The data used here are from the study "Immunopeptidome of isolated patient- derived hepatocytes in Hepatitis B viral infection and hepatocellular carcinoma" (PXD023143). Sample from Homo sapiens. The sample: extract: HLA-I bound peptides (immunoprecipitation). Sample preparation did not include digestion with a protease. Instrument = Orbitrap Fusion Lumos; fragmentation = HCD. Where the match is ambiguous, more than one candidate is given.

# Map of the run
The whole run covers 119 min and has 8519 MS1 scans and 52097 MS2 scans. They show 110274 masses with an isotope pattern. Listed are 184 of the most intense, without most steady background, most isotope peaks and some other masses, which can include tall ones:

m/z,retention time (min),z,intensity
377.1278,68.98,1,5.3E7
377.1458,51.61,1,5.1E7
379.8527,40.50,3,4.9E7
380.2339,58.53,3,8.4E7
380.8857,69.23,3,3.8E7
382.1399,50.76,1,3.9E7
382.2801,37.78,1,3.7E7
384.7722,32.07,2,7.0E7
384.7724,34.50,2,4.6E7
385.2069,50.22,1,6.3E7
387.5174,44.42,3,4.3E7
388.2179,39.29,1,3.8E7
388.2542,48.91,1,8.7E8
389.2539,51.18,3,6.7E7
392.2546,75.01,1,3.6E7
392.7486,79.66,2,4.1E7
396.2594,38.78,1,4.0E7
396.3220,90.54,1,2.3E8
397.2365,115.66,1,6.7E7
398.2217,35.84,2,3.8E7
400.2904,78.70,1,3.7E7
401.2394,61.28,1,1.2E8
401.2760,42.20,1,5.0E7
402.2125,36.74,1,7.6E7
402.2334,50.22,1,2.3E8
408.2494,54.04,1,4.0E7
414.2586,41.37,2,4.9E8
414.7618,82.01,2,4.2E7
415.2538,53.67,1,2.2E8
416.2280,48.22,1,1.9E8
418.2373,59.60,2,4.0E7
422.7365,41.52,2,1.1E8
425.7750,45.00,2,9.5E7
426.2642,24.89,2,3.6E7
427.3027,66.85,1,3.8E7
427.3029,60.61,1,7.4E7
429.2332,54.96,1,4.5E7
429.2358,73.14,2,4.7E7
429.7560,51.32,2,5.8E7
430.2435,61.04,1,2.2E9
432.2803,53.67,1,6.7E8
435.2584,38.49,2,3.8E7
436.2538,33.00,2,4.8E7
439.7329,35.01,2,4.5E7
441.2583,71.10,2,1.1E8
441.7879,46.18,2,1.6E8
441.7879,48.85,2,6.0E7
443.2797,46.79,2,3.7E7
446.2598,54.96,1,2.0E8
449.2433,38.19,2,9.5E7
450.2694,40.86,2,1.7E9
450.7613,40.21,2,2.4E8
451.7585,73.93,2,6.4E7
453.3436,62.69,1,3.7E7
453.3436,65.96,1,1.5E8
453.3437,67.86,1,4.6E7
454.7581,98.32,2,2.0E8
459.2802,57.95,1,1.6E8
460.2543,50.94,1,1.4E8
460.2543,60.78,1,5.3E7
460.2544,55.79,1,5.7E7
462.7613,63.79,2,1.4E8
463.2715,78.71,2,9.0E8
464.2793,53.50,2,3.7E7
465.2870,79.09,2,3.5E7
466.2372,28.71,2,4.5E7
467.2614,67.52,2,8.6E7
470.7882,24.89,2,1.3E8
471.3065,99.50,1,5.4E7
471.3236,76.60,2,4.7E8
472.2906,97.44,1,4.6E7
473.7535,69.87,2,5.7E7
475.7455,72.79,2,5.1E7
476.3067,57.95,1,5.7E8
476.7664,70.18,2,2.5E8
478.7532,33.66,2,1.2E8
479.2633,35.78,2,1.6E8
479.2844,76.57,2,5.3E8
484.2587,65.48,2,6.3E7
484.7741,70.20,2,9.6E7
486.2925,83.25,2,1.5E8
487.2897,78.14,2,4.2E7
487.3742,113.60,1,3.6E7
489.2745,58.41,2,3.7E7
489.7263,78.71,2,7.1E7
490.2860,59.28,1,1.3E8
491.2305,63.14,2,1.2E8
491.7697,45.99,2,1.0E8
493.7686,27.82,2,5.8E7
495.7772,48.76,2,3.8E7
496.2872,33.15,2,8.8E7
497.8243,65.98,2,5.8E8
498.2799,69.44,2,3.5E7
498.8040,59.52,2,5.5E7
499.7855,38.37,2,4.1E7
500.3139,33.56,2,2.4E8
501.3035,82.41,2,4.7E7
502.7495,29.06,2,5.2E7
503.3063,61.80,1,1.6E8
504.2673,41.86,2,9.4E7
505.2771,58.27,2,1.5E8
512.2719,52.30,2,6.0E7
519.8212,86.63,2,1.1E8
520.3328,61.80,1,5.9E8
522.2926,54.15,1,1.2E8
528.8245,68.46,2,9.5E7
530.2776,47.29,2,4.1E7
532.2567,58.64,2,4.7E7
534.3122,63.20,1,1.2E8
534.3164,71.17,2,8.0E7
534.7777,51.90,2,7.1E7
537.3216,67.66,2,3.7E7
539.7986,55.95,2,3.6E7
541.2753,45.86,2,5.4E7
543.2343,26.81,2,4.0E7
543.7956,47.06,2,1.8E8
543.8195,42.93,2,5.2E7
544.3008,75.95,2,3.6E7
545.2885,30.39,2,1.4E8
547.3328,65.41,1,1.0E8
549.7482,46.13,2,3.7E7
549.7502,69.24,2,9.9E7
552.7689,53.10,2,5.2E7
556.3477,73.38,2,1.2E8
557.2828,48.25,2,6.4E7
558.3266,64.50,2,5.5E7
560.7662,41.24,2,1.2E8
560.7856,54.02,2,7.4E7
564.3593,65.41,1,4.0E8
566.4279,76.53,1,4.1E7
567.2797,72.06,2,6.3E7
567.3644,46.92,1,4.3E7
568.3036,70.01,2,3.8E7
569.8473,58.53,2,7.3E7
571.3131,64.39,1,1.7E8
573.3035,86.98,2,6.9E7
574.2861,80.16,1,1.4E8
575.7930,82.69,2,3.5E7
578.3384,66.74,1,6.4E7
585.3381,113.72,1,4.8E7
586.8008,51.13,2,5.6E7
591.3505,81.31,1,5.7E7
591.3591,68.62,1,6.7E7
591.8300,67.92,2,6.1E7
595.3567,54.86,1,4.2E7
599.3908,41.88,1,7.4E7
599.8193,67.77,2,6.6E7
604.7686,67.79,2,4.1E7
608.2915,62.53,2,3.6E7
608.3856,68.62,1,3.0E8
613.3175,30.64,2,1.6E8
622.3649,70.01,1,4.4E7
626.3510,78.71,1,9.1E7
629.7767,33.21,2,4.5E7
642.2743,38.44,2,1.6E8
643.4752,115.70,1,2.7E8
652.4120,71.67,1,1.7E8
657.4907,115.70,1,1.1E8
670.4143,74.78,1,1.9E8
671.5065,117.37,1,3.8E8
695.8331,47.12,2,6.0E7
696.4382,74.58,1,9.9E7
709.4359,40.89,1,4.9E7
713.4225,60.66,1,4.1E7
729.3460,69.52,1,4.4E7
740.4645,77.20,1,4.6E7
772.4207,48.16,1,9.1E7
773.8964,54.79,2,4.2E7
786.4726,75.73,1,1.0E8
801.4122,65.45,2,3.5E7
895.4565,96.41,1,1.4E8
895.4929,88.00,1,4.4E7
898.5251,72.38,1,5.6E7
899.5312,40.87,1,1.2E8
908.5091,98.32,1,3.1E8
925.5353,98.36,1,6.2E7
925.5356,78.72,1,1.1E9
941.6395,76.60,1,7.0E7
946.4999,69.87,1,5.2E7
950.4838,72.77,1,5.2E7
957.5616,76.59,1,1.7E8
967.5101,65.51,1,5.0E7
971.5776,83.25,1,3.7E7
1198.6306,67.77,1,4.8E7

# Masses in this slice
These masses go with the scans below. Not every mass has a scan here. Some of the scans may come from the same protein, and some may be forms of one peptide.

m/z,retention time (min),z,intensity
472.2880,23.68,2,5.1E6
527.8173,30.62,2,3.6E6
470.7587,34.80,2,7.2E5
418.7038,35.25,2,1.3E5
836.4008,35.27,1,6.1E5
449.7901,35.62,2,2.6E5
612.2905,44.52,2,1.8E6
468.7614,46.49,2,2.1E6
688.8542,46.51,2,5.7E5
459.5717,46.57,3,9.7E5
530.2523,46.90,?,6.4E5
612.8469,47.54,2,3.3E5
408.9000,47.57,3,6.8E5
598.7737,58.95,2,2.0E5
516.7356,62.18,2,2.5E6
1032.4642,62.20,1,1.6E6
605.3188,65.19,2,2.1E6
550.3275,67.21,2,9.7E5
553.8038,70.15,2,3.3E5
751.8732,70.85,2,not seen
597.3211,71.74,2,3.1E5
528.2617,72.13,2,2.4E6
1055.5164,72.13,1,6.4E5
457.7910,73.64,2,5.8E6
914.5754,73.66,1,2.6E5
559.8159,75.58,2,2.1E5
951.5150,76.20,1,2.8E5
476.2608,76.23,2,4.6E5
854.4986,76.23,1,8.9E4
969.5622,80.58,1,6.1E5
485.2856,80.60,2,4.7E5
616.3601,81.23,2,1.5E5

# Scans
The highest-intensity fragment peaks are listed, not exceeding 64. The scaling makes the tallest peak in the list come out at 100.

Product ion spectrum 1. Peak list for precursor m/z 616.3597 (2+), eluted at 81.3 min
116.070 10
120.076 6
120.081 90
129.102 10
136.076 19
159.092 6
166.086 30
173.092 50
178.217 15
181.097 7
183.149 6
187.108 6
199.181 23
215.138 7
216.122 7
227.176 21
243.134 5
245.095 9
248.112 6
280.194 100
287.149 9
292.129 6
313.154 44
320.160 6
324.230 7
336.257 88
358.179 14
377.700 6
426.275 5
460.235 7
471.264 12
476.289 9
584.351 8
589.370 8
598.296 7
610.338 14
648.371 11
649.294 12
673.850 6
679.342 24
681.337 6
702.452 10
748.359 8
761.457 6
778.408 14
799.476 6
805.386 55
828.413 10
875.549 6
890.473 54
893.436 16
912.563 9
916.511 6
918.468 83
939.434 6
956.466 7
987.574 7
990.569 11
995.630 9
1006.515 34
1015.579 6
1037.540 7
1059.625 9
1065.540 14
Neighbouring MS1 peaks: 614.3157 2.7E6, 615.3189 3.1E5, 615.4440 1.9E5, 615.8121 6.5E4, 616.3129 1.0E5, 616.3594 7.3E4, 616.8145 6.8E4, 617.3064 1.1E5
Putative peptide: M[+15.9949]PILISKIFPG
Match confidence: 95%
Competing matches: none
Protein: Beta-2-syntrophin (SNTB2, Q13425)
Interpreted peaks: 120.081: imm. F | 173.092: y2 | 181.097: b2-64 | 245.095: b2 | 320.160: y3 | 324.230: int(PIL) | 358.179: b3 | 471.264: b4 | 476.289: int(SKIF) | 584.351: b5 | 648.371: y6 | 761.457: y7 | 799.476: b7 | 912.563: b8 | 995.630: b9-64 | 1059.625: b9

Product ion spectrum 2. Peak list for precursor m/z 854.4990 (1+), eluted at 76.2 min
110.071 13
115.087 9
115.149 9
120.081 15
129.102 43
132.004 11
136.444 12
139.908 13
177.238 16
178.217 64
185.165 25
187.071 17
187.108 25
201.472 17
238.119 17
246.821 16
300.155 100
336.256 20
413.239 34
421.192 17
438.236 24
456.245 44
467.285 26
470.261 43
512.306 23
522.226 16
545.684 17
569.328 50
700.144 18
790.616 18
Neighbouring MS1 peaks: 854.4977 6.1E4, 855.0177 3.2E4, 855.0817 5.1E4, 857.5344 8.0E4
Putative peptide: DALLVGVPA
Match confidence: 95%
Competing matches: none
Protein: Guanine nucleotide-binding protein G(I)/G(S)/G(O) subunit gamma-10 (GNG10, P50151)
Interpreted peaks: 187.071: b2 | 187.108: y2 | 300.155: b3 | 413.239: b4 | 512.306: b5 | 569.328: b6

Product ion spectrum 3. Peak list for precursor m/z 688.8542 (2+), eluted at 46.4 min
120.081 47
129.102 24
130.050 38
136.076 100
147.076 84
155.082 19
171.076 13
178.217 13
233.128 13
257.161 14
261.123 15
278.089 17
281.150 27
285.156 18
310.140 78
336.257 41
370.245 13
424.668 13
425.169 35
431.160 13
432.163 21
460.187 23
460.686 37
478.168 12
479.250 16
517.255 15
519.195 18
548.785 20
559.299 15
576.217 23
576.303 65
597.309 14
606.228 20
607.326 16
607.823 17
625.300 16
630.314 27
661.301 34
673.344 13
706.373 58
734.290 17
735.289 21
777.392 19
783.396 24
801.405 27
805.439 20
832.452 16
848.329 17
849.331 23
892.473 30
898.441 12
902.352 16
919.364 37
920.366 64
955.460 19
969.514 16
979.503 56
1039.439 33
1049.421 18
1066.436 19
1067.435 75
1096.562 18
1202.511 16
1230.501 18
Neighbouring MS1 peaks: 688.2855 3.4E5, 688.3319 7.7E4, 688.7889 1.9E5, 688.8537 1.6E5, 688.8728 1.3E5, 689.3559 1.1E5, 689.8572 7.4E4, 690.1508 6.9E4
Putative peptide: YPFHKQPPTYV
Match confidence: 99%
Competing matches: none
Protein: Lipase maturation factor 2 (LMF2, Q9BU23)
Interpreted peaks: 120.081: imm. F | 136.076: imm. Y | 233.128: a2 | 261.123: b2 | 281.150: y2 | 479.250: y4 | 548.785: b9^2+ | 576.303: y5 | 607.326: y10^2+ | 607.823: y10^2+ iso1 | 630.314: b10^2+ | 673.344: b5 | 783.396: b6-18 | 801.405: b6 | 832.452: y7 | 969.514: y8 | 1096.562: b9

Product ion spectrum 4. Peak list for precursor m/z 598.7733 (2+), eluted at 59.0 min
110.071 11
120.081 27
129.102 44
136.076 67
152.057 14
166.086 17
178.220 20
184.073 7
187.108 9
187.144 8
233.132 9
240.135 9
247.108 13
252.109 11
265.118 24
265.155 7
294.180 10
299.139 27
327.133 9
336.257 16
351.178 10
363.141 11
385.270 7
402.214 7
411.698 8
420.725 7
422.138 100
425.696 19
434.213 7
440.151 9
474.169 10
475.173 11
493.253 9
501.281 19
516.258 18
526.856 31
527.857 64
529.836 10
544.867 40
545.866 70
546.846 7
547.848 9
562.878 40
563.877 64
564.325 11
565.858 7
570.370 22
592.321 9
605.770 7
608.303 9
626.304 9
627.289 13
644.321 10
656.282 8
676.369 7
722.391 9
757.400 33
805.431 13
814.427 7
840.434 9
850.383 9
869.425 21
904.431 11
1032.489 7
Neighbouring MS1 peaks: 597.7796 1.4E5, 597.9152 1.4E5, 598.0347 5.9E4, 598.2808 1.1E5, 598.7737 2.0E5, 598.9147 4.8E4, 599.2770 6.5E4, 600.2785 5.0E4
Putative peptide: EYM[+15.9949]LQNHVF
Match confidence: 99%
Competing matches: none
Protein: Importin-7 (IPO7, O95373)
Interpreted peaks: 110.071: imm. H | 120.081: imm. F | 136.076: imm. Y | 166.086: y1 | 265.118: a2 | 265.155: y2 | 351.178: int(NHV) | 402.214: y3 | 422.138: b3-18 | 440.151: b3 | 493.253: int(LQNH) | 516.258: y4 | 627.289: y5-17 | 644.321: y5 | 757.400: y6 | 840.434: y7-64 | 904.431: y7

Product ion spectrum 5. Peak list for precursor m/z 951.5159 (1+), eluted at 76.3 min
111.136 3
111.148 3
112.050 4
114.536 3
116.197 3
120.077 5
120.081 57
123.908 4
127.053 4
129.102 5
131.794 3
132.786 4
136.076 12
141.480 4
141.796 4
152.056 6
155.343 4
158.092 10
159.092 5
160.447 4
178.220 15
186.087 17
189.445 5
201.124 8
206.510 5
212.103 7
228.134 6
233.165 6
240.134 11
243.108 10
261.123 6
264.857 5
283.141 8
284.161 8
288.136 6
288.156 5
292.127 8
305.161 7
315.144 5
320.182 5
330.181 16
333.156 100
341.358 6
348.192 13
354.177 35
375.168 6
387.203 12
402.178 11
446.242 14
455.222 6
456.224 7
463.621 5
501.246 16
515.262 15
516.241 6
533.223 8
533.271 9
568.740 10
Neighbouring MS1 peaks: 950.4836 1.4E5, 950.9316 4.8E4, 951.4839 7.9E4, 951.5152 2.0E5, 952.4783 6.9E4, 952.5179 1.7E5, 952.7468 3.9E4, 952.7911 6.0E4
Putative peptide: NAFLSVTTV
Match confidence: 99%
Competing matches: none
Protein: PDZ domain-containing RING finger protein 4 (PDZRN4, Q6ZMN7)
Interpreted peaks: 120.081: imm. F | 158.092: a2 | 186.087: b2 | 201.124: y2-18 | 288.156: int(SVT) | 305.161: a3 | 320.182: y3 | 330.181: int(FLS-18) | 333.156: b3 | 348.192: int(FLS) | 446.242: b4 | 515.262: b5-18 | 516.241: b5-17 | 533.271: b5

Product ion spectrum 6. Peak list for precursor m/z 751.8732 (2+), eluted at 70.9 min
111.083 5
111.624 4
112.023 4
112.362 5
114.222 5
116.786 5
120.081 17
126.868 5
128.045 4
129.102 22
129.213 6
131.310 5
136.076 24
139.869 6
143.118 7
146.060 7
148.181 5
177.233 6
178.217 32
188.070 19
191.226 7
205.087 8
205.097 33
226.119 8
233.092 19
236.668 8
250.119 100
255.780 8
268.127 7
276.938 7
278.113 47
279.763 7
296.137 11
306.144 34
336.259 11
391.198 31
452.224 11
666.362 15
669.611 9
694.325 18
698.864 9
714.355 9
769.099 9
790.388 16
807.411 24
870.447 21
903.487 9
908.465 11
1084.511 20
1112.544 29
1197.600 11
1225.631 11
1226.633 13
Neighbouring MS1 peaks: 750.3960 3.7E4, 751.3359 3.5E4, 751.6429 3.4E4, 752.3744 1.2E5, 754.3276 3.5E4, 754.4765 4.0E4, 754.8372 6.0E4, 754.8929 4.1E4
Putative peptide: NYINQGVSHALTW
Match confidence: 99%
Competing matches: none
Protein: Importin-7 (IPO7, O95373)
Interpreted peaks: 136.076: imm. Y | 205.097: y1 | 250.119: a2 | 278.113: b2 | 296.137: int(SHA) | 306.144: y2 | 391.198: b3 | 714.355: y6 | 870.447: y8 | 1084.511: b10 | 1112.544: y10 | 1197.600: b11 | 1225.631: y11 | 1226.633: y11 iso1

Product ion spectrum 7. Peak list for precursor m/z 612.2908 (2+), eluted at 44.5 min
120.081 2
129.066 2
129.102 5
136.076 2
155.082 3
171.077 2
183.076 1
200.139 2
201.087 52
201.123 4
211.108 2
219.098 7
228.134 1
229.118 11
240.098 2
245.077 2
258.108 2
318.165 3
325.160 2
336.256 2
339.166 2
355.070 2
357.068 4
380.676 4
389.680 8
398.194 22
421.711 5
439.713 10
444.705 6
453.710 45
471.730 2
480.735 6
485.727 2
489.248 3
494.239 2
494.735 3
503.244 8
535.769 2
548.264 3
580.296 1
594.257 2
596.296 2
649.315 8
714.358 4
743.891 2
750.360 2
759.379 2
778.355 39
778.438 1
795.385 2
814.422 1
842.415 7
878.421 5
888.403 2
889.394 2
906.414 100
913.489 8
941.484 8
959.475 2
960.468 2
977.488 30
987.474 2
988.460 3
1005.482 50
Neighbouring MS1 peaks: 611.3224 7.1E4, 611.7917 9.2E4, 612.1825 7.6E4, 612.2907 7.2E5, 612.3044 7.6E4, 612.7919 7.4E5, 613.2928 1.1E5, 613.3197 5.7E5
Putative peptide: M[+15.9949]PRFTEQVEA
Match confidence: 99%
Competing matches: none
Protein: Catenin alpha-1 (CTNNA1, P35221)
Interpreted peaks: 120.081: imm. F | 200.139: int(QV-28) | 201.087: y2-18 | 201.123: int(VE-28) | 211.108: int(VE-18) | 219.098: y2 | 228.134: int(QV) | 229.118: int(VE) | 240.098: int(EQ-18) | 258.108: int(EQ) | 318.165: y3 | 325.160: b5^2+ | 380.676: b6-18^2+ | 389.680: b6^2+ | 444.705: b7-18^2+ | 453.710: b7^2+ | 494.239: b8-18^2+ | 494.735: b8-17^2+ | 503.244: b8^2+ | 548.264: b4 | 649.315: b5 | 714.358: b6-64 | 750.360: a6 | 759.379: int(PRFTEQ) | 778.355: b6 | 842.415: b7-64 | 878.421: a7 | 888.403: b7-18 | 889.394: b7-17 | 906.414: b7 | 941.484: b8-64 | 977.488: a8 | 987.474: b8-18 | 988.460: b8-17 | 1005.482: b8

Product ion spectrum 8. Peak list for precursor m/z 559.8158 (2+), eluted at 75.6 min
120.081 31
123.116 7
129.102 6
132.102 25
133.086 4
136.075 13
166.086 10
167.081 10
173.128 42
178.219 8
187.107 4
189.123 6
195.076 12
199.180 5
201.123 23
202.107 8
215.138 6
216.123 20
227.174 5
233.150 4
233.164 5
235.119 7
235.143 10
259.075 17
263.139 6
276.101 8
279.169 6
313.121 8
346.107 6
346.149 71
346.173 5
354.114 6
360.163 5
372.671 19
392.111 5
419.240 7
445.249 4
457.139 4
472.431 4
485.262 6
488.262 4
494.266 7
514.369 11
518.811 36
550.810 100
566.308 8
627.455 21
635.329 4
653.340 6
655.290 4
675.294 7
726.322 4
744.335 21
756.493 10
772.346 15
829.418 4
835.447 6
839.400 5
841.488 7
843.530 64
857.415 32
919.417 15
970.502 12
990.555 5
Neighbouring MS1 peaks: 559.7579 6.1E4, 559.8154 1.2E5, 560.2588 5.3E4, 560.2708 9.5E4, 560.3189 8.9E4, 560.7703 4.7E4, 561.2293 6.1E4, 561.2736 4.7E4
Putative peptide: QM[+15.9949]SELRLLL
Match confidence: 99%
Competing matches: none
Protein: GTPase IMAP family member 8 (GIMAP8, Q8ND71)
Interpreted peaks: 132.102: y1 | 227.174: y2-18 | 259.075: b2-17 | 276.101: b2 | 346.107: b3-17 | 372.671: b6-17^2+ | 485.262: b8-18^2+ | 494.266: b8^2+ | 514.369: y4 | 550.810: p-18^2+ | 627.455: y5 | 744.335: b6-17 | 756.493: y6 | 843.530: y7 | 857.415: b7-17 | 970.502: b8-17 | 990.555: y8

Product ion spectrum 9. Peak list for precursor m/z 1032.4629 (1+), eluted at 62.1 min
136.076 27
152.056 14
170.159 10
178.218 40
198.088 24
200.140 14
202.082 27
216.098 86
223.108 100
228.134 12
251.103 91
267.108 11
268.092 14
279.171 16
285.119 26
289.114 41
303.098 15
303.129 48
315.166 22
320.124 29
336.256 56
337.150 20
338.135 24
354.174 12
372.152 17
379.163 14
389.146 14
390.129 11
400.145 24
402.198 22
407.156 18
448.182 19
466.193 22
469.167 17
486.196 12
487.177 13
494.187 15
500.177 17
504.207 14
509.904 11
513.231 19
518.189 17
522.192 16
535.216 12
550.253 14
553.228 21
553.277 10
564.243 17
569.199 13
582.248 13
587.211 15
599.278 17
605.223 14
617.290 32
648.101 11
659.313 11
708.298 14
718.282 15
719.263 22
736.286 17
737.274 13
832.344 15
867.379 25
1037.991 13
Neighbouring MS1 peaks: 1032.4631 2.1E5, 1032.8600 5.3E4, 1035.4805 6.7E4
Putative peptide: SYSQSSNLF
Match confidence: 99%
Competing matches: none
Protein: Zinc finger protein 24 (ZNF24, P17028)
Interpreted peaks: 136.076: imm. Y | 223.108: a2 | 251.103: b2 | 279.171: y2 | 285.119: int(SQS-18) | 289.114: int(SSN) | 303.129: int(SQS) | 315.166: int(SNL) | 338.135: b3 | 379.163: int(YSQ) | 402.198: int(SSNL) | 448.182: b4-18 | 466.193: b4 | 535.216: b5-18 | 550.253: y5-17 | 553.228: b5 | 736.286: b7-18 | 737.274: b7-17 | 867.379: b8

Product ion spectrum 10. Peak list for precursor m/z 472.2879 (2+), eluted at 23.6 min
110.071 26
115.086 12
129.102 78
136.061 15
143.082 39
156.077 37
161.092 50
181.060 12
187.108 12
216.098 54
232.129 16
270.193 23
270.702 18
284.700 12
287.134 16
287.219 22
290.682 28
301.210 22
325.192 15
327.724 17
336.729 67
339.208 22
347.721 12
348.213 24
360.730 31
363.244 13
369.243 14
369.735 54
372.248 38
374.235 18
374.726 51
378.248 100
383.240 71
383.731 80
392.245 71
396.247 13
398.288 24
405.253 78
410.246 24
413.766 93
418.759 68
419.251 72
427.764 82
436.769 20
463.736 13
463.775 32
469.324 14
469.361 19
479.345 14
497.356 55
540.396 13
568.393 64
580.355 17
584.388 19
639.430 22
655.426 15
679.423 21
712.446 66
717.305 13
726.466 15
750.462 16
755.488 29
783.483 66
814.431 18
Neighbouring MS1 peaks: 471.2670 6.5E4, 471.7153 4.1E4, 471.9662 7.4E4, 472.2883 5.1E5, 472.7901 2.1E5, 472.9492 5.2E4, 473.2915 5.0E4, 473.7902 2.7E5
Putative peptide: RIKVSQAAA
Match confidence: 99%
Competing matches: none
Protein: Guanine nucleotide-binding protein G(I)/G(S)/G(O) subunit gamma-10 (GNG10, P50151)
Interpreted peaks: 143.082: y2-18 | 161.092: y2 | 232.129: y3 | 270.193: b2 | 287.134: int(SQA) | 347.721: b6-18^2+ | 348.213: b6-17^2+ | 383.240: b7-18^2+ | 383.731: b7-17^2+ | 392.245: b7^2+ | 398.288: b3 | 418.759: b8-18^2+ | 419.251: b8-17^2+ | 427.764: b8^2+ | 463.775: p-17^2+ | 469.361: a4 | 479.345: b4-18 | 497.356: b4 | 584.388: b5 | 712.446: b6 | 755.488: a7 | 783.483: b7

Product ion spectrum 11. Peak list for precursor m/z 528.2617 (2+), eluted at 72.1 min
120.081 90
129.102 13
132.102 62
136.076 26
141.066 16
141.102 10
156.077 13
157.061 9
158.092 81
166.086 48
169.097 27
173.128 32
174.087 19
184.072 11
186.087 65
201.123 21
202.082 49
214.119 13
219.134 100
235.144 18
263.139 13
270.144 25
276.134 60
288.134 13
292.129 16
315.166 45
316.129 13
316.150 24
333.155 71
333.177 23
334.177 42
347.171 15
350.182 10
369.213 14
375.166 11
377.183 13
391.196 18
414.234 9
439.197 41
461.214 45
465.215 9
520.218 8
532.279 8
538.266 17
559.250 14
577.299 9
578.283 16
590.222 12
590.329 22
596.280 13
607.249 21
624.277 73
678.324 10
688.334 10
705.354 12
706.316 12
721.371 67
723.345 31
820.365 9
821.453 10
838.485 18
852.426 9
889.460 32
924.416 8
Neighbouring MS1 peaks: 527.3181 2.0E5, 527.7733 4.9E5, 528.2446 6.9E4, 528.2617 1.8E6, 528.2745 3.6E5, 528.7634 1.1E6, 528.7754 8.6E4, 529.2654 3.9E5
Putative peptide: NAFQYVNSI
Match confidence: 99%
Competing matches: none
Protein: Integrator complex subunit 10 (INTS10, Q9NVR2)
Interpreted peaks: 120.081: imm. F | 132.102: y1 | 136.076: imm. Y | 158.092: a2 | 174.087: int(NS-28) | 184.072: int(NS-18) | 186.087: b2 | 201.123: y2-18 | 202.082: int(NS) | 214.119: int(VN) | 219.134: y2 | 235.144: int(YV-28) | 263.139: int(YV) | 276.134: int(FQ) | 292.129: int(QY) | 315.166: y3-18 | 316.129: b3-17 | 316.150: y3-17 | 333.155: b3 | 333.177: y3 | 347.171: int(AFQ) | 377.183: int(YVN) | 391.196: int(QYV) | 414.234: y4-18 | 439.197: int(FQY) | 461.214: b4 | 538.266: int(FQYV) | 577.299: y5-18 | 578.283: y5-17 | 596.280: a5 | 607.249: b5-17 | 624.277: b5 | 705.354: y6-18 | 706.316: b6-17 | 723.345: b6 | 820.365: b7-17 | 852.426: y7-18 | 924.416: b8
Looks chimeric with: KYGIQMPAF (2+, m/z 527.77): 166.086: y1 | 334.177: y3 | 465.215: y4 | 590.329: b5 | 721.371: b6 | 889.460: b8

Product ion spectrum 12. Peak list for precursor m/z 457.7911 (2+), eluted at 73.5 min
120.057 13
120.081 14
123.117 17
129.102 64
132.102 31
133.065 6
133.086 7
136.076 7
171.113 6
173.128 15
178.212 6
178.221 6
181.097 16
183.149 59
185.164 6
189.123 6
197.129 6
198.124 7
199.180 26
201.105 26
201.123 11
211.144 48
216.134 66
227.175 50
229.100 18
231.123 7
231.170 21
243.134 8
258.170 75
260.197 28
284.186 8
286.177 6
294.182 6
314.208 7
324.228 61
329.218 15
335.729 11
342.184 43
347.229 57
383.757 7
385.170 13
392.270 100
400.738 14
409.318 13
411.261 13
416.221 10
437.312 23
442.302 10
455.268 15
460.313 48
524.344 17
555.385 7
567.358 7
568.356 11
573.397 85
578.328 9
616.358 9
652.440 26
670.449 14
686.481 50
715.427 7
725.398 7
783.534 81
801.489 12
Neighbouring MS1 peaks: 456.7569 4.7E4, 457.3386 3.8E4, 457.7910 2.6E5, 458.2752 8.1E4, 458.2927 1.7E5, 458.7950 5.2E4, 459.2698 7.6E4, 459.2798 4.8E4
Putative peptide: MPILISKI
Match confidence: 99%
Competing matches: none
Protein: Beta-2-syntrophin (SNTB2, Q13425) (or a close relative)
Interpreted peaks: 132.102: y1 | 173.128: int(IS-28) | 183.149: int(PI-28) | 198.124: int(SK-18) | 199.180: int(IL-28) | 201.105: a2 | 201.123: int(IS) | 211.144: int(PI) | 216.134: int(SK) | 227.175: int(IL) | 229.100: b2 | 260.197: y2 | 314.208: int(LIS) | 324.228: int(PIL) | 329.218: y3-18 | 342.184: b3 | 347.229: y3 | 383.757: y7-17^2+ | 392.270: y7^2+ | 437.312: int(PILI) | 442.302: y4-18 | 455.268: b4 | 460.313: y4 | 524.344: int(PILIS) | 555.385: y5-18 | 568.356: b5 | 573.397: y5 | 652.440: int(PILISK) | 686.481: y6 | 783.534: y7

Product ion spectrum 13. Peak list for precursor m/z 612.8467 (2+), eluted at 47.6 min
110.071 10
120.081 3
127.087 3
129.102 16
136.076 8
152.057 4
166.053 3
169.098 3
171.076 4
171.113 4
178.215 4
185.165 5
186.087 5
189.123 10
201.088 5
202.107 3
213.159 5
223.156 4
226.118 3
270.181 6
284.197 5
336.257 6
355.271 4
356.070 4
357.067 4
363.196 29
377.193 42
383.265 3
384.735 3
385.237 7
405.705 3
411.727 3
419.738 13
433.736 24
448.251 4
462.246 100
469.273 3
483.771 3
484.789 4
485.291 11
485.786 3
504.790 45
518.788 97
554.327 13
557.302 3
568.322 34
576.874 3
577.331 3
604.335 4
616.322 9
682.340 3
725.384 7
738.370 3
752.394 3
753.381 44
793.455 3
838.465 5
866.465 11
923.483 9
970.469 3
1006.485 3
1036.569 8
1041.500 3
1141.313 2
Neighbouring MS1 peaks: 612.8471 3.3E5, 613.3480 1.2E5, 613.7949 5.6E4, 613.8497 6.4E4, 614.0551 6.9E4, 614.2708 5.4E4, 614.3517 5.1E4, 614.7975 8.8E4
Putative peptide: APRYQHIGLVA
Match confidence: 95%
Competing matches: none
Protein: Integrin alpha-M (ITGAM, P11215)
Interpreted peaks: 110.071: imm. H | 136.076: imm. Y | 169.098: b2 | 171.113: y2-18 | 185.165: int(LV-28) | 189.123: y2 | 213.159: int(LV) | 270.181: int(GLV) | 284.197: y3-18 | 377.193: b6^2+ | 383.265: int(IGLV) | 433.736: b7^2+ | 462.246: b8^2+ | 518.788: b9^2+ | 568.322: b10^2+ | 577.331: y10^2+ | 604.335: p-17^2+ | 616.322: b5 | 682.340: int(PRYQH) | 725.384: a6 | 753.381: b6 | 838.465: a7 | 866.465: b7 | 923.483: b8 | 1036.569: b9

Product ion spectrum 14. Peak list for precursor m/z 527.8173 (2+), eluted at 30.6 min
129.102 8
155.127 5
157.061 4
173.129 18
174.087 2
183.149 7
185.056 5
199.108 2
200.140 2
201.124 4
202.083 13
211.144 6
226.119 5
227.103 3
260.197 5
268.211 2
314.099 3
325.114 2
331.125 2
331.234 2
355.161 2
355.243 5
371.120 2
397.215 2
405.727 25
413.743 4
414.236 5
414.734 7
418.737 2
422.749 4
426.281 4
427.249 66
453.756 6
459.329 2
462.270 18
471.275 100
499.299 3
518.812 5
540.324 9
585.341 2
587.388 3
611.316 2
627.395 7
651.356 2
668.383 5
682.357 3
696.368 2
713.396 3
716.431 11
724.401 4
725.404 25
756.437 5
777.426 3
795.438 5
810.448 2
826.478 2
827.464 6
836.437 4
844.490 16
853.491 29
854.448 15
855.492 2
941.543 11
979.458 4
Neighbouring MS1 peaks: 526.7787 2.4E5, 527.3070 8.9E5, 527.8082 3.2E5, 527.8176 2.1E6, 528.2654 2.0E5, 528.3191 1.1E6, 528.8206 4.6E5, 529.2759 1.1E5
Putative peptide: LPQEQKAKI
Match confidence: 99%
Competing matches: none
Protein: Catenin alpha-1 (CTNNA1, P35221)
Interpreted peaks: 183.149: a2 | 200.140: int(KA) | 211.144: b2 | 226.119: int(PQ) | 260.197: y2 | 331.234: y3 | 355.161: int(PQE) | 413.743: y7-18^2+ | 414.236: y7-17^2+ | 422.749: y7^2+ | 453.756: b8-17^2+ | 459.329: y4 | 462.270: b8^2+ | 471.275: y8^2+ | 518.812: p-18^2+ | 587.388: y5 | 611.316: int(PQEQK) | 682.357: int(PQEQKA) | 716.431: y6 | 724.401: b6 | 777.426: b7-18 | 795.438: b7 | 826.478: y7-18 | 827.464: y7-17 | 844.490: y7 | 941.543: y8

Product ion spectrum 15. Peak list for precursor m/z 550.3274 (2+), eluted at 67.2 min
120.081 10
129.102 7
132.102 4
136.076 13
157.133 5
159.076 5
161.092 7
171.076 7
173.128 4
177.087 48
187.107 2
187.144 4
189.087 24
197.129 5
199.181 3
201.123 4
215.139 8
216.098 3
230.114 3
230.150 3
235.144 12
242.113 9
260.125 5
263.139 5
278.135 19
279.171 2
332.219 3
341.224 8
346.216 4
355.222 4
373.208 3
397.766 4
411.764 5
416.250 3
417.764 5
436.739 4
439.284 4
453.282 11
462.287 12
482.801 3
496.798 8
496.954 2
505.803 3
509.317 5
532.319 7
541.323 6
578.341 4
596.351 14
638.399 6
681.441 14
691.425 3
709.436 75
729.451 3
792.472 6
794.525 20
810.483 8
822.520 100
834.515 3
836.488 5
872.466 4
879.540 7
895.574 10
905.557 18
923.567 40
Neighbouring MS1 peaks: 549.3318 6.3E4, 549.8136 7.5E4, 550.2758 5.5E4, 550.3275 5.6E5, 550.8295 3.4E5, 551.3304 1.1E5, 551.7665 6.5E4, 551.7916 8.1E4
Putative peptide: APRLASILTSA
Match confidence: 99%
Competing matches: none
Protein: Bifunctional coenzyme A synthase (COASY, Q13057)
Interpreted peaks: 159.076: y2-18 | 161.092: int(TS-28) | 171.076: int(TS-18) | 173.128: int(SI-28) | 177.087: y2 | 187.144: int(LT-28) | 189.087: int(TS) | 197.129: int(LT-18) | 201.123: int(SI) | 215.139: int(LT) | 260.125: y3-18 | 278.135: y3 | 346.216: b7-18^2+ | 355.222: b7^2+ | 373.208: y4-18 | 411.764: b8^2+ | 453.282: b9-18^2+ | 462.287: b9^2+ | 496.798: b10-18^2+ | 505.803: b10^2+ | 509.317: b5 | 541.323: p-18^2+ | 578.341: b6-18 | 596.351: b6 | 638.399: int(PRLASI) | 681.441: a7 | 691.425: b7-18 | 709.436: b7 | 794.525: a8 | 822.520: b8 | 895.574: a9 | 905.557: b9-18 | 923.567: b9

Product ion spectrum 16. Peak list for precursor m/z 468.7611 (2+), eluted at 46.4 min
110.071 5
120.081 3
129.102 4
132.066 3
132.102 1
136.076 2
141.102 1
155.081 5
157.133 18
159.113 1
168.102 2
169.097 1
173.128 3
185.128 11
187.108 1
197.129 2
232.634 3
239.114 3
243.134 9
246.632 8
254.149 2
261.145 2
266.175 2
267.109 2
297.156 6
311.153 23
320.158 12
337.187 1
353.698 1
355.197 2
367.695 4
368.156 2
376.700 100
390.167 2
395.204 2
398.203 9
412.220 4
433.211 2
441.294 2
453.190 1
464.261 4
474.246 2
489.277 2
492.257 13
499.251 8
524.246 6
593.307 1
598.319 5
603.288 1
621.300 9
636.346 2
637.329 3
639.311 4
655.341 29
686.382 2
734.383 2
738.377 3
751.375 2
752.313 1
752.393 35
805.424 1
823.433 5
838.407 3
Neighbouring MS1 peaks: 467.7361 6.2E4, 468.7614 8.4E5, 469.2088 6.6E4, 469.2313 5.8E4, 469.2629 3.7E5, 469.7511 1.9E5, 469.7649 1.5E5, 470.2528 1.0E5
Putative peptide: IAPGVTHEL
Match confidence: 99%
Competing matches: none
Protein: Arylsulfatase A (ARSA, P15289)
Interpreted peaks: 110.071: imm. H | 132.102: y1 | 141.102: int(AP-28) | 155.081: int(PG) | 157.133: a2 | 169.097: int(AP) | 185.128: b2 | 239.114: int(TH) | 243.134: y2-18 | 254.149: int(PGV) | 261.145: y2 | 267.109: int(HE) | 355.197: int(PGVT) | 367.695: y7-18^2+ | 368.156: int(THE) | 376.700: y7^2+ | 395.204: int(GVTH) | 398.203: y3 | 412.220: y8^2+ | 492.257: int(PGVTH) | 499.251: y4 | 598.319: y5 | 621.300: int(PGVTHE) | 637.329: y6-18 | 655.341: y6 | 734.383: y7-18 | 752.393: y7 | 805.424: b8 | 823.433: y8

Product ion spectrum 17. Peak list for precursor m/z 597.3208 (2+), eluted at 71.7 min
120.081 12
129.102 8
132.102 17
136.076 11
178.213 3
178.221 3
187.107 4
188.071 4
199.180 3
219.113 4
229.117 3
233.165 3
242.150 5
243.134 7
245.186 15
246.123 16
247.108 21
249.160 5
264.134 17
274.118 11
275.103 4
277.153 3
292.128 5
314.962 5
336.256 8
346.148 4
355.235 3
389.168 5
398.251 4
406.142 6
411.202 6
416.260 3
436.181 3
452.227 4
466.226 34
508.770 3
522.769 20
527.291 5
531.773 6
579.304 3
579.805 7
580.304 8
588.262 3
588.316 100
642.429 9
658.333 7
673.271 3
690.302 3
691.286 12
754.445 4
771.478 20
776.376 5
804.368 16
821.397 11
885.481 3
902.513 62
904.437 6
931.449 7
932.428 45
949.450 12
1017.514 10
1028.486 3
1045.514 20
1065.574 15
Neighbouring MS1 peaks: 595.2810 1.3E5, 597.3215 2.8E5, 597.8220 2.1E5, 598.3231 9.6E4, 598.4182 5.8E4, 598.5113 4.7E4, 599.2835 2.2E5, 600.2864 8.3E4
Putative peptide: QYMERLQLL
Match confidence: 99%
Competing matches: none
Protein: Metaxin-1 (MTX1, Q13505)
Interpreted peaks: 132.102: y1 | 136.076: imm. Y | 242.150: int(LQ) | 245.186: y2 | 264.134: a2 | 274.118: b2-18 | 275.103: b2-17 | 292.128: b2 | 346.148: b5-17^2+ | 355.235: y3-18 | 398.251: int(RLQ) | 406.142: b3-17 | 411.202: b6^2+ | 466.226: b7-18^2+ | 522.769: b8-18^2+ | 527.291: int(ERLQ) | 531.773: b8^2+ | 588.316: p-18^2+ | 642.429: y5 | 690.302: b5-18 | 691.286: b5-17 | 754.445: y6-17 | 771.478: y6 | 804.368: b6-17 | 821.397: b6 | 885.481: y7-17 | 902.513: y7 | 931.449: b7-18 | 932.428: b7-17 | 949.450: b7 | 1045.514: b8-17 | 1065.574: y8

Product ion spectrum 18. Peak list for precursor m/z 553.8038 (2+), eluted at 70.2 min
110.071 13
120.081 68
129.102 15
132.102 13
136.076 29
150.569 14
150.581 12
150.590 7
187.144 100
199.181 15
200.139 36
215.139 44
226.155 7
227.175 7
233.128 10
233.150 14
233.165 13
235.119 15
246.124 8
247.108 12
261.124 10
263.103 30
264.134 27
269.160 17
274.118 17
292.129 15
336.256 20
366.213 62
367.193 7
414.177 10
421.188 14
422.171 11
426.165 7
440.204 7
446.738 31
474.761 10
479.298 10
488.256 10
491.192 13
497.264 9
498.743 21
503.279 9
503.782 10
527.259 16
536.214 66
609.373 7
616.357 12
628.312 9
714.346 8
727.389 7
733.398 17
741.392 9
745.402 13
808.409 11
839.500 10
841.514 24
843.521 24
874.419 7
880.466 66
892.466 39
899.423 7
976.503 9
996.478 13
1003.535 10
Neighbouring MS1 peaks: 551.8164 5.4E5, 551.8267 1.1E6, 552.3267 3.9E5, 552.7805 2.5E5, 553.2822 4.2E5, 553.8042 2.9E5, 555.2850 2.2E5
Putative peptide: TLFEHLPHI
Match confidence: 99%
Competing matches: none
Protein: Growth factor receptor-bound protein 14 (GRB14, Q14449)
Interpreted peaks: 110.071: imm. H | 120.081: imm. F | 132.102: y1 | 187.144: a2 | 215.139: b2 | 269.160: y2 | 366.213: y3 | 414.177: int(FEH) | 446.738: y7^2+ | 479.298: y4 | 488.256: b8^2+ | 503.279: y8^2+ | 503.782: y8^2+ iso1 | 527.259: int(LFEH) | 616.357: y5 | 628.312: b5 | 727.389: y6-18 | 741.392: b6 | 745.402: y6 | 892.466: y7
Looks chimeric with: NLFNRYPAL (2+, m/z 554.30): 733.398: y6 | 808.409: b6 | 880.466: y7 | 976.503: b8

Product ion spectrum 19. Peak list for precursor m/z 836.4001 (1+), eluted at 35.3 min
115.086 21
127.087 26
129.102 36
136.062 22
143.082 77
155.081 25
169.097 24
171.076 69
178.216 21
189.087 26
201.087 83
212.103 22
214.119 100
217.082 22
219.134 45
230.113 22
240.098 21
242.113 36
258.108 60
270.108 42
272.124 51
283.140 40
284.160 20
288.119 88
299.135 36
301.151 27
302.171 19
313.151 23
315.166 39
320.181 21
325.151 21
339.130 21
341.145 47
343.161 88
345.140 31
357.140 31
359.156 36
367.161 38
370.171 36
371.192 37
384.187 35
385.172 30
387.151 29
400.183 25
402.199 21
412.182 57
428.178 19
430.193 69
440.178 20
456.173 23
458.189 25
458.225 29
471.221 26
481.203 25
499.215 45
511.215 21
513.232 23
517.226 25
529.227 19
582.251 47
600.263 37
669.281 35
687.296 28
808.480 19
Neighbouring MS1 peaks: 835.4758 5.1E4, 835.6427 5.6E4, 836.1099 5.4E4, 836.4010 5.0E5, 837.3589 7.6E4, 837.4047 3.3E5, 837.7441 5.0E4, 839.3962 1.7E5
Putative peptide: AAAESSTSL
Match confidence: 99%
Competing matches: none
Protein: Proton myo-inositol cotransporter (SLC2A13, Q96QE2)
Interpreted peaks: 115.086: a2 | 143.082: b2 | 214.119: b3 | 219.134: y2 | 270.108: int(AES-18) | 272.124: int(AAE) | 288.119: int(AES) | 302.171: y3-18 | 315.166: a4 | 320.181: y3 | 325.151: b4-18 | 343.161: b4 | 359.156: int(AAES) | 402.199: a5 | 412.182: b5-18 | 430.193: b5 | 499.215: b6-18 | 517.226: b6 | 600.263: b7-18 | 687.296: b8-18

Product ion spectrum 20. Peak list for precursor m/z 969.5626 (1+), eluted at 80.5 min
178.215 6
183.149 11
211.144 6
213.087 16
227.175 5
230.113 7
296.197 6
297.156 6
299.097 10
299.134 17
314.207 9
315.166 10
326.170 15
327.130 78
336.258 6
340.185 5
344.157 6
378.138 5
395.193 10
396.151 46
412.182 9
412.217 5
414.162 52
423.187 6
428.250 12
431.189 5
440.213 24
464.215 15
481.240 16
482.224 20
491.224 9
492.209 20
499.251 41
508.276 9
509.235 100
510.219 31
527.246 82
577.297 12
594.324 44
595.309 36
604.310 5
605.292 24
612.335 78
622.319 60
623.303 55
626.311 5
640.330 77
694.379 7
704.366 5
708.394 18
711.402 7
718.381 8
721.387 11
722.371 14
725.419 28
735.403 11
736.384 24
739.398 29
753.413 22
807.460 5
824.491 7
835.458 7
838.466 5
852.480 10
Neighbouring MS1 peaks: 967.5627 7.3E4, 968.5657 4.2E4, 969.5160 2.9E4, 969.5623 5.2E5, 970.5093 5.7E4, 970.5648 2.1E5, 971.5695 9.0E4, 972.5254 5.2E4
Putative peptide: LPDNSILVV
Match confidence: 99%
Competing matches: none
Protein: 2-hydroxyacyl-CoA lyase 2 (ILVBL, A1L0T0)
Interpreted peaks: 183.149: a2 | 211.144: b2 | 213.087: int(PD) | 227.175: int(IL) | 296.197: int(SIL-18) | 297.156: int(NSI-18) | 314.207: int(SIL) | 315.166: int(NSI) | 326.170: b3 | 327.130: int(PDN) | 412.217: a4 | 414.162: int(PDNS) | 423.187: b4-17 | 428.250: int(NSIL) | 440.213: b4 | 499.251: a5 | 509.235: b5-18 | 510.219: b5-17 | 527.246: b5 | 612.335: a6 | 622.319: b6-18 | 623.303: b6-17 | 640.330: b6 | 725.419: a7 | 735.403: b7-18 | 736.384: b7-17 | 753.413: b7 | 824.491: a8 | 835.458: b8-17 | 838.466: y8-18 | 852.480: b8

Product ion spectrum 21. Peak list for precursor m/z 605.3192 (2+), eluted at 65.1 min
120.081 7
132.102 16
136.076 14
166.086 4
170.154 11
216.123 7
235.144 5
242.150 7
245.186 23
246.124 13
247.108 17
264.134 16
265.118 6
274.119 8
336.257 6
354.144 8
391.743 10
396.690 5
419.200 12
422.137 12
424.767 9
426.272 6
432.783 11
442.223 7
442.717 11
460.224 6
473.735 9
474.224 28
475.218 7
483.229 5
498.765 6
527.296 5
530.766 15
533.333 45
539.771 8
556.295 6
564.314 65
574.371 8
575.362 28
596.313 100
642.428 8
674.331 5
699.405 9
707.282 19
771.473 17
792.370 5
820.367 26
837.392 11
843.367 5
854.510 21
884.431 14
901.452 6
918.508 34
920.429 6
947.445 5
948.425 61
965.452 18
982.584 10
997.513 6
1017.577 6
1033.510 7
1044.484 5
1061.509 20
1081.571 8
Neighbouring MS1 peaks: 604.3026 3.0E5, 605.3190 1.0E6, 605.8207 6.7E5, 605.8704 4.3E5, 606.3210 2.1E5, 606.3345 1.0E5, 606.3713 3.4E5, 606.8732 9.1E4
Relative to scan 17, this peptide measures about 16.00 Da heavier. Recurring here: that scan's y1, y2, y5 and y6. Shifted by that mass, divided by the ion's charge: that scan's b6 to 837.392, b6^2+ to 419.200, b7 to 965.452, b8^2+ to 539.771, y7 to 918.508.
Putative peptide: QYM[+15.9949]ERLQLL
Match confidence: 99%
Competing matches: none
Protein: Metaxin-1 (MTX1, Q13505)
Interpreted peaks: 132.102: y1 | 136.076: imm. Y | 242.150: int(LQ) | 245.186: y2 | 264.134: a2 | 274.119: b2-18 | 354.144: b5-17^2+ | 419.200: b6^2+ | 422.137: b3-17 | 474.224: b7-18^2+ | 483.229: b7^2+ | 527.296: int(ERLQ) | 530.766: b8-18^2+ | 539.771: b8^2+ | 596.313: p-18^2+ | 642.428: y5 | 707.282: b5-17 | 771.473: y6 | 820.367: b6-17 | 837.392: b6 | 854.510: y7-64 | 901.452: b7-64 | 918.508: y7 | 947.445: b7-18 | 948.425: b7-17 | 965.452: b7 | 1017.577: y8-64 | 1061.509: b8-17 | 1081.571: y8

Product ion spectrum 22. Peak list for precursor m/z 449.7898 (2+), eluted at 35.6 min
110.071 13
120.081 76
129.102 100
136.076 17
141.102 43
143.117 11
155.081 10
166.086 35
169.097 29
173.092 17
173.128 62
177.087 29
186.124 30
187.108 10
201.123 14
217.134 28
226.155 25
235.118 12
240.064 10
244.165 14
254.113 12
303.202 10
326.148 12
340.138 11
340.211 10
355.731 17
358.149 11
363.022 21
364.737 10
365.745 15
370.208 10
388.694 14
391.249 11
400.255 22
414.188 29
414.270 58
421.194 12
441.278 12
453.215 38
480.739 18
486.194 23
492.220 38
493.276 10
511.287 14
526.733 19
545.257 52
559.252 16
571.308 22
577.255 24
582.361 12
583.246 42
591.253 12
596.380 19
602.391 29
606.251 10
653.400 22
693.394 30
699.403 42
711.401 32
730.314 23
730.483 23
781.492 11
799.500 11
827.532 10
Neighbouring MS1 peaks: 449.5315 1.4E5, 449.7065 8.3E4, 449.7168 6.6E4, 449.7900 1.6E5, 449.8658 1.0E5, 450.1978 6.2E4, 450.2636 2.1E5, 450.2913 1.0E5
Putative peptide: APKSVLGKV
Match confidence: 99%
Competing matches: none
Protein: Tight junction protein 2 (TJP2, Q9UDY2)
Interpreted peaks: 141.102: a2 | 169.097: b2 | 303.202: y3 | 365.745: y7^2+ | 391.249: b8^2+ | 414.270: y8^2+ | 441.278: p-17^2+ | 596.380: b6 | 602.391: y6 | 653.400: b7 | 730.483: y7 | 781.492: b8 | 827.532: y8

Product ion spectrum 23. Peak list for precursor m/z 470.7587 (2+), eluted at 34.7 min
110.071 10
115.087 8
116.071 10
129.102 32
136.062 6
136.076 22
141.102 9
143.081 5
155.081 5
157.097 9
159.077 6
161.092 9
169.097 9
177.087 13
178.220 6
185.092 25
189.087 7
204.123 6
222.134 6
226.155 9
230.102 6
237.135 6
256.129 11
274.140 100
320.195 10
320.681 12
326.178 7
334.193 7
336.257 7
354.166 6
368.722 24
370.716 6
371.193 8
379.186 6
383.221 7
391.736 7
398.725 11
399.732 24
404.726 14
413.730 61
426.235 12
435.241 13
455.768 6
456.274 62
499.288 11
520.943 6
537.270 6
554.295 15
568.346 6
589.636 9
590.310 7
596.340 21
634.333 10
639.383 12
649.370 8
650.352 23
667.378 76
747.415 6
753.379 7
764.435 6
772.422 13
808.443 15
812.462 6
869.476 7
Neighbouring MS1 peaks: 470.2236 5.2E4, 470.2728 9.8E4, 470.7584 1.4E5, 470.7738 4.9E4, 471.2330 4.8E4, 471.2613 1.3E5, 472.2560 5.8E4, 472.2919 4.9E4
Putative peptide: APKQELPSA
Match confidence: 99%
Competing matches: none
Protein: Zinc finger protein 24 (ZNF24, P17028)
Interpreted peaks: 141.102: a2 | 159.077: y2-18 | 169.097: b2 | 177.087: y2 | 204.123: b4-18^2+ | 256.129: y3-18 | 274.140: y3 | 334.193: b6^2+ | 371.193: int(QEL) | 426.235: b8^2+ | 435.241: y8^2+ | 499.288: int(KQEL) | 537.270: b5-17 | 554.295: b5 | 596.340: int(PKQEL) | 639.383: a6 | 649.370: b6-18 | 650.352: b6-17 | 667.378: b6 | 764.435: b7 | 772.422: y7 | 869.476: y8

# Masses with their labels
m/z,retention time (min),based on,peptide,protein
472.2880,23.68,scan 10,RIKVSQAAA,GNG10
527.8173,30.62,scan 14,LPQEQKAKI,CTNNA1
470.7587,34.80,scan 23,APKQELPSA,ZNF24
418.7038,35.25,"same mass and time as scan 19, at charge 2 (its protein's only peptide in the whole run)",AAAESSTSL,SLC2A13 (rests on one peptide)
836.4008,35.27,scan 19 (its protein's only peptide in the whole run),AAAESSTSL,SLC2A13 (rests on one peptide)
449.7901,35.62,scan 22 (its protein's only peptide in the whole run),APKSVLGKV,TJP2 (rests on one peptide)
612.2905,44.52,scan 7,M[+15.9949]PRFTEQVEA,CTNNA1
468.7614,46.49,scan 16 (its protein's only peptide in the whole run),IAPGVTHEL,ARSA (rests on one peptide)
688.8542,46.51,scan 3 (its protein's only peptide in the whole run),YPFHKQPPTYV,LMF2 (rests on one peptide)
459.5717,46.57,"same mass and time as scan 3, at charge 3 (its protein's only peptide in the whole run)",YPFHKQPPTYV,LMF2 (rests on one peptide)
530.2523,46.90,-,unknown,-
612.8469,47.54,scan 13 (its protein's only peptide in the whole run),APRYQHIGLVA,ITGAM (rests on one peptide)
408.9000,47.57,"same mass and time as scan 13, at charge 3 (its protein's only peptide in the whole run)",APRYQHIGLVA,ITGAM (rests on one peptide)
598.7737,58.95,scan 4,EYM[+15.9949]LQNHVF,IPO7
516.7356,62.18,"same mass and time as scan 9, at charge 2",SYSQSSNLF,ZNF24
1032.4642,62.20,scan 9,SYSQSSNLF,ZNF24
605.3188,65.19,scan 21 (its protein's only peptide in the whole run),QYM[+15.9949]ERLQLL,MTX1 (rests on one peptide)
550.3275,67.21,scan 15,APRLASILTSA,COASY
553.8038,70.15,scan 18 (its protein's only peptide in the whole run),TLFEHLPHI,GRB14 (rests on one peptide)
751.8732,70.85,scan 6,NYINQGVSHALTW,IPO7
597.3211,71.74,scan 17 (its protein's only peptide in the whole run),QYMERLQLL,MTX1 (rests on one peptide)
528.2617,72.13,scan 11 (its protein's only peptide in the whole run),NAFQYVNSI,INTS10 (rests on one peptide)
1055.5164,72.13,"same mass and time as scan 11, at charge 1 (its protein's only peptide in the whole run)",NAFQYVNSI,INTS10 (rests on one peptide)
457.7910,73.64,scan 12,MPILISKI,SNTB2 (or a close relative)
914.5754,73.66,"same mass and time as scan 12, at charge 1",MPILISKI,SNTB2 (or a close relative)
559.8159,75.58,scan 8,QM[+15.9949]SELRLLL,GIMAP8
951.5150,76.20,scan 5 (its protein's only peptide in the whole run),NAFLSVTTV,PDZRN4 (rests on one peptide)
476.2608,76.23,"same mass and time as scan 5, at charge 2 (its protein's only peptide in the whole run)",NAFLSVTTV,PDZRN4 (rests on one peptide)
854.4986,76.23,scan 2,DALLVGVPA,GNG10
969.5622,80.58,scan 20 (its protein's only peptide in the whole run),LPDNSILVV,ILVBL (rests on one peptide)
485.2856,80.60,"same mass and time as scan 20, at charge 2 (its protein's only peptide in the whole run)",LPDNSILVV,ILVBL (rests on one peptide)
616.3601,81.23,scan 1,M[+15.9949]PILISKIFPG,SNTB2

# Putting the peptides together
- Scans 1 and 12: 2 peptides of Beta-2-syntrophin (SNTB2, Q13425). These scans cover residues 138-148 of its 540 residues. 1 of the peptides could also come from a close relative.
- Scans 2 and 10: 2 peptides of Guanine nucleotide-binding protein G(I)/G(S)/G(O) subunit gamma-10 (GNG10, P50151). These scans cover residues 25-33 and 46-54 of its 68 residues.
- Scans 4 and 6: 2 peptides of Importin-7 (IPO7, O95373). These scans cover residues 327-339 and 454-462 of its 1038 residues.
- Scans 7 and 14: 2 peptides of Catenin alpha-1 (CTNNA1, P35221). These scans cover residues 584-593 and 676-684 of its 906 residues.
- Scans 9 and 23: 2 peptides of Zinc finger protein 24 (ZNF24, P17028). These scans cover residues 201-209 and 343-351 of its 368 residues.